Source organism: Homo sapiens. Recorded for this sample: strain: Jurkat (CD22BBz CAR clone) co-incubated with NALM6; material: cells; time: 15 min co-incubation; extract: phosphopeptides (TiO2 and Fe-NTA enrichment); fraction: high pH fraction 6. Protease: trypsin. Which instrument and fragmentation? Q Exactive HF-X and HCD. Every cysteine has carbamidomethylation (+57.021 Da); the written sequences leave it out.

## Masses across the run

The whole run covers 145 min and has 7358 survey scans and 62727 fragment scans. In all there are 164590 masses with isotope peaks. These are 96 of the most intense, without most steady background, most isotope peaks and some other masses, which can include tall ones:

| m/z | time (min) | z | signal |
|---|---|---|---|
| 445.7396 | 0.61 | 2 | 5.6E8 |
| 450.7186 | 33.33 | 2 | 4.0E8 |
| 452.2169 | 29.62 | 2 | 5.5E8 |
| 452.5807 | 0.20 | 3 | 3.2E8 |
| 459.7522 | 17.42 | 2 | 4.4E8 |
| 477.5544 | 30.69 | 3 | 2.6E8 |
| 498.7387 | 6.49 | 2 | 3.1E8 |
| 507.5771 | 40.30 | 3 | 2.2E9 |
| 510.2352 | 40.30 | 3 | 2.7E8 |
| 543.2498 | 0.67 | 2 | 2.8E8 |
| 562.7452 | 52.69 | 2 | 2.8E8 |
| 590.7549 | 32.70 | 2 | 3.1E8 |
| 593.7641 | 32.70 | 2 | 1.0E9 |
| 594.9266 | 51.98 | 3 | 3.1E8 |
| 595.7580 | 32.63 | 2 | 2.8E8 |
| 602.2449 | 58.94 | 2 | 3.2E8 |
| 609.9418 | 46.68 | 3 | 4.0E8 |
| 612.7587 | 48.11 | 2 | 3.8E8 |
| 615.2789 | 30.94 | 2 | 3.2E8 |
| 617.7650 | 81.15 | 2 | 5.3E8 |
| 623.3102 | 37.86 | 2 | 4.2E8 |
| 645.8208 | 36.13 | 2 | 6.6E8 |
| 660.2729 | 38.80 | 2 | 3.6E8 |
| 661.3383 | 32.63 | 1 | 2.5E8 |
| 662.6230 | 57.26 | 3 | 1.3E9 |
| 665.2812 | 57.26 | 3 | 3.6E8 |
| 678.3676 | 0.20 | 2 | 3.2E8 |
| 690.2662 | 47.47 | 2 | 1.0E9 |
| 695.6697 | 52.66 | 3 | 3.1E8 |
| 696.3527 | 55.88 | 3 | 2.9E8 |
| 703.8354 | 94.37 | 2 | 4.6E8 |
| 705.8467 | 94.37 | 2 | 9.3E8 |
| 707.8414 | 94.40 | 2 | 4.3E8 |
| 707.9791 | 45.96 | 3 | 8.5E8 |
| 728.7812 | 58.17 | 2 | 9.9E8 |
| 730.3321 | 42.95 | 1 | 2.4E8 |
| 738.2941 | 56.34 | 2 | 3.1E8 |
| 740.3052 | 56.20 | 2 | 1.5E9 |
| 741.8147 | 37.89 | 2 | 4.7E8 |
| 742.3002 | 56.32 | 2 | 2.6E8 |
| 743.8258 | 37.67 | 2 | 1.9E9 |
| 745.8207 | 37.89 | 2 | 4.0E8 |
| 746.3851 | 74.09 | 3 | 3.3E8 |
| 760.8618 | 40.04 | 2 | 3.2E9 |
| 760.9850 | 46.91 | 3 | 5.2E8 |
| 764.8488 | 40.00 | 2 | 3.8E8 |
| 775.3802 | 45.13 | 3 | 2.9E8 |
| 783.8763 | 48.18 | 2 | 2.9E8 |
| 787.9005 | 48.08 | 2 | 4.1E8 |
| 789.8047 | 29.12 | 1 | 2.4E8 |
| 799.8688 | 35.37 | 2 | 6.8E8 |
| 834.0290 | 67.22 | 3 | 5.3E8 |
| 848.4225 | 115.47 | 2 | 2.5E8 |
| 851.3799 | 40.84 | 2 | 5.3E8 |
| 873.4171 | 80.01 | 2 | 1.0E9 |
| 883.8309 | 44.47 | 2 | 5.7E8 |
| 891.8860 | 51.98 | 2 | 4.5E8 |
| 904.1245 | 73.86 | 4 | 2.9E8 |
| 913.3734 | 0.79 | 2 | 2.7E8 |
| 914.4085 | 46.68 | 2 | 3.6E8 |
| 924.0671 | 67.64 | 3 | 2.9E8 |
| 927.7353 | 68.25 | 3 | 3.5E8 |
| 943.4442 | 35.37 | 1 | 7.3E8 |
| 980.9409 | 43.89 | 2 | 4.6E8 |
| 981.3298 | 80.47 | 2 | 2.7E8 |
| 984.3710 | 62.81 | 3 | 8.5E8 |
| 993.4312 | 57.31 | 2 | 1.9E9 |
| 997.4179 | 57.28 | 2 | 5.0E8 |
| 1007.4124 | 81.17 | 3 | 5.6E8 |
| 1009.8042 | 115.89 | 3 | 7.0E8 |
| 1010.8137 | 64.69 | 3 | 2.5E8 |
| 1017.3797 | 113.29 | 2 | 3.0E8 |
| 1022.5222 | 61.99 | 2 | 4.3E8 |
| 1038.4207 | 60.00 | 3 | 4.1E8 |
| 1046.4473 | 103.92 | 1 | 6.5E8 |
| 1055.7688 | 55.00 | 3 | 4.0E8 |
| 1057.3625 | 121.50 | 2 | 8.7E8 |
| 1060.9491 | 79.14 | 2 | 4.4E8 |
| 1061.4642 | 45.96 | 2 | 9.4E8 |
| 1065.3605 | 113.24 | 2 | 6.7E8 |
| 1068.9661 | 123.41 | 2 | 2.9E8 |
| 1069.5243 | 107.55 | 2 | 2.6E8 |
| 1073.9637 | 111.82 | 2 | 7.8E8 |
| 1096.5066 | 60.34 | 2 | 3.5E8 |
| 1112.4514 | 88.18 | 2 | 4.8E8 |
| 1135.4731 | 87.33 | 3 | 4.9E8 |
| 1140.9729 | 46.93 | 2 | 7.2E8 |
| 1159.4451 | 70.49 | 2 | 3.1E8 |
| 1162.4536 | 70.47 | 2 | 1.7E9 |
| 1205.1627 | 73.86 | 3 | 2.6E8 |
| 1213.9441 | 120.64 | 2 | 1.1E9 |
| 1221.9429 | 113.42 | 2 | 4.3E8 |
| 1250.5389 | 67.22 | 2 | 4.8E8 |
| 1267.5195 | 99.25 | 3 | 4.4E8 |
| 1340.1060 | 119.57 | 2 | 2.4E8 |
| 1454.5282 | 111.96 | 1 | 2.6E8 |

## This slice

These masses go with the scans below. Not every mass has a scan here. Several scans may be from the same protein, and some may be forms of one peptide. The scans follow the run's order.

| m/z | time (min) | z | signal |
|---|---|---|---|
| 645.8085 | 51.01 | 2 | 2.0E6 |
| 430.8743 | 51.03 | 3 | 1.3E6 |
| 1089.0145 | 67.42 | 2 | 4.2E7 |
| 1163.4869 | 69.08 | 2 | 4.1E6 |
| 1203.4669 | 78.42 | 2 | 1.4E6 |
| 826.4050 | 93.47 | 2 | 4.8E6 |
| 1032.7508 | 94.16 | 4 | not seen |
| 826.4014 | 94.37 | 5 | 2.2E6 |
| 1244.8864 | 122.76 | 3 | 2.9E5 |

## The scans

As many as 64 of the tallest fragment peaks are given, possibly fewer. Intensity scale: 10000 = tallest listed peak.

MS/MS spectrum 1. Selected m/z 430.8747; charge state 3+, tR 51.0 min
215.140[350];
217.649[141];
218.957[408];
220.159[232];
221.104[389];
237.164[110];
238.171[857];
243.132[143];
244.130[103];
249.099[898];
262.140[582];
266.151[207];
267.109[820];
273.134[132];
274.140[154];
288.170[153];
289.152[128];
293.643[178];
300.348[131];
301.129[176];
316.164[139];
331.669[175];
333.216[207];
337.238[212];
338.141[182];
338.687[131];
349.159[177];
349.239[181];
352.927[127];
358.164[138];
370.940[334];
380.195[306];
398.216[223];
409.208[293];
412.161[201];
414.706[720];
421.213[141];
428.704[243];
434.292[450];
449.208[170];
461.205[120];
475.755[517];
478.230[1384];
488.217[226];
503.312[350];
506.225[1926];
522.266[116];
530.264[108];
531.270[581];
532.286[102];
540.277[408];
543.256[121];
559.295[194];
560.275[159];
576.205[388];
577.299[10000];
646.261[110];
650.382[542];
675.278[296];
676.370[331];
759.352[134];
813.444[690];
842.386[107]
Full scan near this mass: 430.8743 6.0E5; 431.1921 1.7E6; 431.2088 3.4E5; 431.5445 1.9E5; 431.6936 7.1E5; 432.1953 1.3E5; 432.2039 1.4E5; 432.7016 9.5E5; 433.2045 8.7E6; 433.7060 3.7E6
Assignment: IEHYFS(+79.97)PVSK(+4.03) 0.99
Ion assignments: [(238.17, "y2"), (337.24, "y3"), (434.29, "y4"), (217.65, "y4 2+"), (243.13, "b2"), (380.20, "b3"), (543.26, "b4"), (220.16, "y2-H2O"), (503.31, "y5-H3PO4"), (650.38, "y6-H3PO4"), (813.44, "y7-H3PO4"), (475.76, "y8-H3PO4 2+"), (540.28, "y9-H3PO4 2+"), (759.35, "b6-H3PO4"), (428.70, "b7-H3PO4 2+"), (478.23, "b8-H3PO4 2+"), (215.14, "a2"), (398.22, "precursor-H3PO4 3+")]

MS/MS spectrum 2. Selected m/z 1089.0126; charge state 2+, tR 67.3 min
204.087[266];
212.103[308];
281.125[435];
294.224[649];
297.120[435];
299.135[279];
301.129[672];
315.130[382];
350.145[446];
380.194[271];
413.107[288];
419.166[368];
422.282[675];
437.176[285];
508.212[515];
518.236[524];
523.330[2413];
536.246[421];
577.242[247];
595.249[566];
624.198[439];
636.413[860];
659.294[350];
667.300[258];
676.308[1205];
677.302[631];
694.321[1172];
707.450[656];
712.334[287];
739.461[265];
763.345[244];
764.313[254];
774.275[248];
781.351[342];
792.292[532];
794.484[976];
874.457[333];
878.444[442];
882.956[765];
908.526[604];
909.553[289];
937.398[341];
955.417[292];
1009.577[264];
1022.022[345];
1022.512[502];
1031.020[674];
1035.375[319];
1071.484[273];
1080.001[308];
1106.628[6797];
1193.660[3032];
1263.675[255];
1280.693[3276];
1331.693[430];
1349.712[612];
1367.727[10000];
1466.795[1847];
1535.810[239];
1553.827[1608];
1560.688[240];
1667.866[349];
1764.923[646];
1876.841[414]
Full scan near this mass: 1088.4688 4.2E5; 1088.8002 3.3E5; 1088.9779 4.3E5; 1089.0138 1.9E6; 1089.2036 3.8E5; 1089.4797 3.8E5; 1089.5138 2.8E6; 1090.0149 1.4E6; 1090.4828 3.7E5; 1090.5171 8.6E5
Assignment: TGSS(+79.97)PNSVSSSPTNSAITQLR(+6.02) 0.70; else TGS(+79.97)SPNSVSSSPTNSAITQLR(+6.02) 0.20; else T(+79.97)GSSPNSVSSSPTNSAITQLR(+6.02) 0.05
Ion assignments under the best match: [(294.22, "y2"), (422.28, "y3"), (523.33, "y4"), (636.41, "y5"), (707.45, "y6"), (794.48, "y7"), (908.53, "y8"), (1009.58, "y9"), (1106.63, "y10"), (1193.66, "y11"), (1280.69, "y12"), (1367.73, "y13"), (1466.80, "y14"), (1553.83, "y15"), (1667.87, "y16"), (1764.92, "y17"), (882.96, "y17 2+"), (413.11, "b4"), (624.20, "b6"), (1263.68, "y12-NH3"), (1349.71, "y13-H2O"), (1535.81, "y15-H2O"), (874.46, "y17-NH3 2+"), (315.13, "b4-H3PO4"), (712.33, "b8-H3PO4"), (792.29, "b8-H2O"), (1080.00, "precursor-H2O 2+"), (212.10, "int(PN)"), (281.13, "int(PNS-H2O)"), (299.14, "int(PNS)")]

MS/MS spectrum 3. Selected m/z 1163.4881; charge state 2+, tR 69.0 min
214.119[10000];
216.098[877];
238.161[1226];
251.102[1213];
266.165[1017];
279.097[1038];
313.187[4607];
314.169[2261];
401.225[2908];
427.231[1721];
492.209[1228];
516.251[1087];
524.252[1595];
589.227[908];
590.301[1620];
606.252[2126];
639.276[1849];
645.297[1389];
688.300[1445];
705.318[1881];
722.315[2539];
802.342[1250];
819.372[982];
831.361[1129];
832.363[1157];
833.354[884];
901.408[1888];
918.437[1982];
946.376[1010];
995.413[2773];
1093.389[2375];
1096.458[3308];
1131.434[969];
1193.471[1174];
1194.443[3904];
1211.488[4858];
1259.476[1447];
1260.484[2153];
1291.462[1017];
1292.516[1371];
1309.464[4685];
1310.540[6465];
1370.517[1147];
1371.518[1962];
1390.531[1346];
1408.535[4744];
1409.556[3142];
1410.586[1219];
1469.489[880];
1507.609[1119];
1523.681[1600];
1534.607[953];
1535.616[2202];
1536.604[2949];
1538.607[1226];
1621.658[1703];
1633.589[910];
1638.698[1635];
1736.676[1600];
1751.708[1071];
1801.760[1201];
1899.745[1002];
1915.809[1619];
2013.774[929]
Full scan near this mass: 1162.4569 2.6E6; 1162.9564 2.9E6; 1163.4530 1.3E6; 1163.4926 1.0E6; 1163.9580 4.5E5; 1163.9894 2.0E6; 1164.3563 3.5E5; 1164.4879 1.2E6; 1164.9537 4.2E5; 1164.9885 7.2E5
Assignment: NVVNYDNVVDTGSET(+79.97)DEEDK(+4.03) 0.85; else NVVNYDNVVDTGS(+79.97)ETDEEDK(+4.03) 0.10
Ion assignments under the best match: [(266.17, "y2"), (524.25, "y4"), (639.28, "y5"), (1093.39, "y9"), (1194.44, "y10"), (1309.46, "y11"), (1408.54, "y12"), (1507.61, "y13"), (1621.66, "y14"), (1736.68, "y15"), (1899.75, "y16"), (2013.77, "y17"), (214.12, "b2"), (313.19, "b3"), (427.23, "b4"), (590.30, "b5"), (705.32, "b6"), (819.37, "b7"), (918.44, "b8"), (722.32, "y6-H3PO4"), (995.41, "y9-H3PO4"), (1096.46, "y10-H3PO4"), (1211.49, "y11-H3PO4"), (1291.46, "y11-H2O"), (606.25, "y11-H3PO4 2+"), (1310.54, "y12-H3PO4"), (1390.53, "y12-H2O"), (1523.68, "y14-H3PO4"), (1638.70, "y15-H3PO4"), (1801.76, "y16-H3PO4"), (1915.81, "y17-H3PO4"), (688.30, "b6-NH3"), (802.34, "b7-NH3"), (901.41, "b8-NH3"), (251.10, "int(YD-CO)"), (279.10, "int(YD)"), (492.21, "int(VNYD)")]

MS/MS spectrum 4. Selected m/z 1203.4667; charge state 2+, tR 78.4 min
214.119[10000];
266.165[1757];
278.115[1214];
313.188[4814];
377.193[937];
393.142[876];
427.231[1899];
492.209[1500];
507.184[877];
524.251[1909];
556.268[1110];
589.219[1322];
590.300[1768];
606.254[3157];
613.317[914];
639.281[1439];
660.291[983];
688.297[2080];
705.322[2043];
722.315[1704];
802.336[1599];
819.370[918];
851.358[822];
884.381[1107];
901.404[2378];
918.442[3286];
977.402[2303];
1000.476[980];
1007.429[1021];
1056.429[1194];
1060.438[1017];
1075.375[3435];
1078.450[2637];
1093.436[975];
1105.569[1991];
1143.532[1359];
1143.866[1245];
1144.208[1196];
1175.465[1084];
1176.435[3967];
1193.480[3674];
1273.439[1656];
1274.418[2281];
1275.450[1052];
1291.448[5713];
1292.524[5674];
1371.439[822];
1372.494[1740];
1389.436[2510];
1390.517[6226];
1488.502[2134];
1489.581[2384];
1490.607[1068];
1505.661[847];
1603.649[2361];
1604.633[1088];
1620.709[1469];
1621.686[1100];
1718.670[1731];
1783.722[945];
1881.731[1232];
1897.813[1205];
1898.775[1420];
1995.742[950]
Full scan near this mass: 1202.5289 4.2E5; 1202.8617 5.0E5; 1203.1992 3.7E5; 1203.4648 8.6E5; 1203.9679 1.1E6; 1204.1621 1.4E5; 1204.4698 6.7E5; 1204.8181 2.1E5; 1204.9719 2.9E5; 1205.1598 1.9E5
Against scan 3, this peptide measures about 79.96 Da heavier. Shared peaks include scan 3's b4, b5, b6, b7, b8, y2, y4 and y5. Moved by the same mass: that scan's y10 to 1274.42, y11 to 1389.44, y12 to 1488.50.
Assignment: NVVNYDNVVDTGS(+79.97)ET(+79.97)DEEDK(+4.03) 0.98
Ion assignments: [(266.17, "y2"), (524.25, "y4"), (639.28, "y5"), (1274.42, "y10"), (1389.44, "y11"), (1488.50, "y12"), (214.12, "b2"), (313.19, "b3"), (427.23, "b4"), (590.30, "b5"), (705.32, "b6"), (819.37, "b7"), (918.44, "b8"), (377.19, "y3-H2O"), (722.32, "y6-H3PO4"), (851.36, "y7-H3PO4"), (1075.38, "y9-H3PO4"), (1176.44, "y10-H3PO4"), (1291.45, "y11-H3PO4"), (1371.44, "y11-H2O"), (1390.52, "y12-H3PO4"), (1489.58, "y13-H3PO4"), (1603.65, "y14-H3PO4"), (1718.67, "y15-H3PO4"), (1881.73, "y16-H3PO4"), (688.30, "b6-NH3"), (802.34, "b7-NH3"), (901.40, "b8-NH3"), (1000.48, "b9-NH3"), (278.12, "int(NY)"), (393.14, "int(NYD)"), (492.21, "int(VNYD)"), (507.18, "int(NYDN)")]

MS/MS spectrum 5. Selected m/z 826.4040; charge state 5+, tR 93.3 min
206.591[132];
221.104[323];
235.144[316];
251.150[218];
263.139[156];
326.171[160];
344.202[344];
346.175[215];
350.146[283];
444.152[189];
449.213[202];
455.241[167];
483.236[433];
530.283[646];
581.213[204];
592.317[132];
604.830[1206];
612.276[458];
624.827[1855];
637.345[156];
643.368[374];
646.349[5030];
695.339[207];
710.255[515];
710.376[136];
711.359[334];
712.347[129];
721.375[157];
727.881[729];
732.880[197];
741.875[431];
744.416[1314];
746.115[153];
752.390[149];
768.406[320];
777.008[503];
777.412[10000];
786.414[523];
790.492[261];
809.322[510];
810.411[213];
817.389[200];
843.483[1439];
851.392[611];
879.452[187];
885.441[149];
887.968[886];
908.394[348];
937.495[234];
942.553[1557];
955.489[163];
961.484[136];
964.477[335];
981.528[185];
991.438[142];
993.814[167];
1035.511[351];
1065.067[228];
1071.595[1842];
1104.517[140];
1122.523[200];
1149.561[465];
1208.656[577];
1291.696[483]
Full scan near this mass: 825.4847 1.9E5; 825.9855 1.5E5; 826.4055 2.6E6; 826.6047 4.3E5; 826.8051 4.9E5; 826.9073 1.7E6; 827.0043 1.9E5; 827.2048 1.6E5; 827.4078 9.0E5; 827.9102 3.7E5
Assignment: LHIAEDDGIANPLDQETS(+79.97)PASVPNHESSPHVSQALLPR(+6.02) 0.75; else LHIAEDDGIANPLDQET(+79.97)SPASVPNHESSPHVSQALLPR(+6.02) 0.10
Ion assignments under the best match: [(790.49, "y7"), (887.97, "y16 2+"), (592.32, "y16 3+"), (937.50, "y17 2+"), (1065.07, "y20 2+"), (710.38, "y20 3+"), (885.44, "y24 3+"), (993.81, "y27 3+"), (251.15, "b2"), (851.39, "b8"), (964.48, "b9"), (1035.51, "b10"), (1149.56, "b11"), (879.45, "y16-NH3 2+"), (991.44, "b18-H2O 2+")]

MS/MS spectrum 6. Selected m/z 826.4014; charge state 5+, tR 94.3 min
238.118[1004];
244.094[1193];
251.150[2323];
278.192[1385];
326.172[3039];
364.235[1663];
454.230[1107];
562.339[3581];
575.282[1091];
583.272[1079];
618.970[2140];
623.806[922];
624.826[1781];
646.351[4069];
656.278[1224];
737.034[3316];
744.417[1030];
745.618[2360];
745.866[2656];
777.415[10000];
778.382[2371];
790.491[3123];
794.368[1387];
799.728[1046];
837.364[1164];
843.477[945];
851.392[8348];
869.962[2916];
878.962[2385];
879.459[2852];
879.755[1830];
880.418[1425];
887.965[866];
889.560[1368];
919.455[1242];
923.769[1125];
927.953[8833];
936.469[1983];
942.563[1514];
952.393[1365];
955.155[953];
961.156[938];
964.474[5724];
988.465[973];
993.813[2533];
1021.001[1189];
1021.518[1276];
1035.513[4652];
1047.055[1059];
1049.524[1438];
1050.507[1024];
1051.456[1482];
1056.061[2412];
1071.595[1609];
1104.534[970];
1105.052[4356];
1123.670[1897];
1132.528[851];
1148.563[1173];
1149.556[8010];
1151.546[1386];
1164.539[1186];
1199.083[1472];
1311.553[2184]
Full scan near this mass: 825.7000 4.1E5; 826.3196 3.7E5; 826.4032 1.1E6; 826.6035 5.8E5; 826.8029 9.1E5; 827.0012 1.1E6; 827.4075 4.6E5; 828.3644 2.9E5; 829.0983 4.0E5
Assignment: LHIAEDDGIANPLDQETSPASVPNHESS(+79.97)PHVSQALLPR(+6.02) 0.75; else LHIAEDDGIANPLDQETSPASVPNHES(+79.97)SPHVSQALLPR(+6.02) 0.15
Ion assignments under the best match: [(278.19, "y2"), (790.49, "y7"), (889.56, "y8"), (1123.67, "y10"), (562.34, "y10 2+"), (927.95, "y16 2+"), (618.97, "y16 3+"), (1021.00, "y18 2+"), (1105.05, "y20 2+"), (737.03, "y20 3+"), (1148.56, "y21 2+"), (1199.08, "y22 2+"), (799.73, "y22 3+"), (923.77, "y25 3+"), (993.81, "y27 3+"), (251.15, "b2"), (364.24, "b3"), (794.37, "b7"), (851.39, "b8"), (964.47, "b9"), (1035.51, "b10"), (1149.56, "b11"), (575.28, "b11 2+"), (623.81, "b12 2+"), (878.96, "y16-H3PO4 2+"), (1056.06, "y20-H3PO4 2+"), (1132.53, "b11-NH3"), (244.09, "int(DQ)"), (326.17, "int(PLD)"), (454.23, "int(PLDQ)"), (583.27, "int(PLDQE)"), (879.46, "y16-H3PO4 2+ 13C")]

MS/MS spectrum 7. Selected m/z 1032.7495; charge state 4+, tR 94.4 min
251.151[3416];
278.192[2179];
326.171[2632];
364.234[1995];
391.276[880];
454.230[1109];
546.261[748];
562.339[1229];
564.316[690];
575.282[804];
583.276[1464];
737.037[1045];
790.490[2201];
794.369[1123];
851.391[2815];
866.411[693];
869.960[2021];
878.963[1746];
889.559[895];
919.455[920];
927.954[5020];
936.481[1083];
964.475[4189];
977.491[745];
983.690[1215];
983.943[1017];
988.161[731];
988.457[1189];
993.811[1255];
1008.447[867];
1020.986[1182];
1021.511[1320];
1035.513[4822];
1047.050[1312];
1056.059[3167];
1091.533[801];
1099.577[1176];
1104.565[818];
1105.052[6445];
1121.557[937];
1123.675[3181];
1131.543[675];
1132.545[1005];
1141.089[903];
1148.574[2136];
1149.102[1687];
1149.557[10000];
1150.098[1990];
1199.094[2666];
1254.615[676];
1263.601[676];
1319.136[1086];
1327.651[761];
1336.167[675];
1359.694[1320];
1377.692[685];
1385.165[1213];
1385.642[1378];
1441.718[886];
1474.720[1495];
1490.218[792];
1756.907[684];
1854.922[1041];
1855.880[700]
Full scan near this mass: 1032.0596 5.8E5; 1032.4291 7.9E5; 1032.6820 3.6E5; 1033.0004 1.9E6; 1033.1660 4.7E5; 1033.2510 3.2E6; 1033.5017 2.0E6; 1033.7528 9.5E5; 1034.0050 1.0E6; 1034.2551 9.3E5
Assignment: LHIAEDDGIANPLDQETSPASVPNHESS(+79.97)PHVSQALLPR(+6.02) 0.85; else LHIAEDDGIANPLDQETSPASVPNHES(+79.97)SPHVSQALLPR(+6.02) 0.15
Ion assignments under the best match: [(278.19, "y2"), (391.28, "y3"), (790.49, "y7"), (889.56, "y8"), (1123.68, "y10"), (562.34, "y10 2+"), (1377.69, "y12"), (927.95, "y16 2+"), (977.49, "y17 2+"), (1105.05, "y20 2+"), (737.04, "y20 3+"), (1148.57, "y21 2+"), (1199.09, "y22 2+"), (1263.60, "y23 2+"), (1327.65, "y24 2+"), (1385.17, "y25 2+"), (1490.22, "y27 2+"), (993.81, "y27 3+"), (251.15, "b2"), (364.23, "b3"), (564.32, "b5"), (794.37, "b7"), (851.39, "b8"), (964.48, "b9"), (1035.51, "b10"), (1149.56, "b11"), (575.28, "b11 2+"), (1359.69, "b13"), (1474.72, "b14"), (866.41, "b16 2+"), (1756.91, "y16-H3PO4"), (878.96, "y16-H3PO4 2+"), (1056.06, "y20-H3PO4 2+"), (1099.58, "y21-H3PO4 2+"), (1150.10, "y22-H3PO4 2+"), (1254.62, "y23-H2O 2+"), (1319.14, "y24-NH3 2+"), (1336.17, "y25-H3PO4 2+"), (1131.54, "b11-H2O"), (936.48, "a9"), (1121.56, "a11"), (326.17, "int(PLD)"), (454.23, "int(PLDQ)"), (583.28, "int(PLDQE)")]

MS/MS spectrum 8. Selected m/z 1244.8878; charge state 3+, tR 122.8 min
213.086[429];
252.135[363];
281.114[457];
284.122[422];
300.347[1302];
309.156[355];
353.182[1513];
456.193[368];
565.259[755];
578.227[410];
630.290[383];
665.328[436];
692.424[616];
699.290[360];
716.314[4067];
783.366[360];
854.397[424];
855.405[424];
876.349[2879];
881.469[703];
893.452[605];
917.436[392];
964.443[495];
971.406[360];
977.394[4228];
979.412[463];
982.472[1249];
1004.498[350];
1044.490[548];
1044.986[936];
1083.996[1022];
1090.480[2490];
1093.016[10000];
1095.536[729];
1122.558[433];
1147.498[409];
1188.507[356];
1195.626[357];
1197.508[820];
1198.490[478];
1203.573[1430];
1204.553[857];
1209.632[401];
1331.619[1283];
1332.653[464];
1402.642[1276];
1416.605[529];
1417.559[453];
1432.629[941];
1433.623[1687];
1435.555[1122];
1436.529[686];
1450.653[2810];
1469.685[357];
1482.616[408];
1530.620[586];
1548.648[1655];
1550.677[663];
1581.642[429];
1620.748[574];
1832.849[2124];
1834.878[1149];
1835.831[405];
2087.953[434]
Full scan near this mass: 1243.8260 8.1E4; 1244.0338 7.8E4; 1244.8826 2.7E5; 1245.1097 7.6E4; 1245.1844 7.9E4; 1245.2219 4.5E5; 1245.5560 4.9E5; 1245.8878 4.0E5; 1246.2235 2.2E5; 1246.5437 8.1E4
Assignment: LGT(+79.97)PEANGQEENDLPPGTPDAFAQLLTCPYCDR(+6.02) 0.90
Ion assignments: [(456.19, "y3"), (716.31, "y5"), (876.35, "y6"), (977.39, "y7"), (1090.48, "y8"), (1203.57, "y9"), (1331.62, "y10"), (1402.64, "y11"), (1620.75, "y13"), (1832.85, "y15"), (2087.95, "y18"), (1044.49, "y18 2+"), (1093.02, "y19 2+"), (578.23, "b5"), (1435.56, "b13"), (1548.65, "b14"), (699.29, "y5-NH3"), (1084.00, "y19-H2O 2+"), (665.33, "b7-H3PO4"), (1450.65, "b14-H3PO4"), (1530.62, "b14-H2O"), (213.09, "int(PD)"), (252.14, "int(PPG)"), (353.18, "int(PPGT)"), (630.29, "int(PDAFAQ)"), (1044.99, "y18 2+ 13C")]

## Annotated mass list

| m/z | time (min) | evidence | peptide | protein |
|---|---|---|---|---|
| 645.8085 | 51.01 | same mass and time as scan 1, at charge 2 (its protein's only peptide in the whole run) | IEHYFS(+79.97)PVSK(+4.03) | FAM111A (rests on one peptide) |
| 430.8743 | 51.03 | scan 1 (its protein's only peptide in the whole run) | IEHYFS(+79.97)PVSK(+4.03) | FAM111A (rests on one peptide) |
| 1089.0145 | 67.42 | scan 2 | TGSS(+79.97)PNSVSSSPTNSAITQLR(+6.02) (site uncertain) | ZEB2 |
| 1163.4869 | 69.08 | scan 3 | NVVNYDNVVDTGSET(+79.97)DEEDK(+4.03) (site uncertain) | ZEB2 |
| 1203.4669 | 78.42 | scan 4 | NVVNYDNVVDTGS(+79.97)ET(+79.97)DEEDK(+4.03) | ZEB2 |
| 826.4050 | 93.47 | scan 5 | LHIAEDDGIANPLDQETS(+79.97)PASVPNHESSPHVSQALLPR(+6.02) (site uncertain) | ZEB2 |
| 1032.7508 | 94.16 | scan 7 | LHIAEDDGIANPLDQETSPASVPNHESS(+79.97)PHVSQALLPR(+6.02) (site uncertain) | ZEB2 |
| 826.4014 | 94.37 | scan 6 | LHIAEDDGIANPLDQETSPASVPNHESS(+79.97)PHVSQALLPR(+6.02) (site uncertain) | ZEB2 |
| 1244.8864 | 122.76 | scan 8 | LGT(+79.97)PEANGQEENDLPPGTPDAFAQLLTCPYCDR(+6.02) | ZEB2 |

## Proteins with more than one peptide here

- Scans 2, 3, 4, 5, 6, 7 and 8: 4 peptides of Zinc finger E-box-binding homeobox 2 (ZEB2, O60315). These scans cover residues 24-81, 186-218 and 350-370 of its 1214 residues.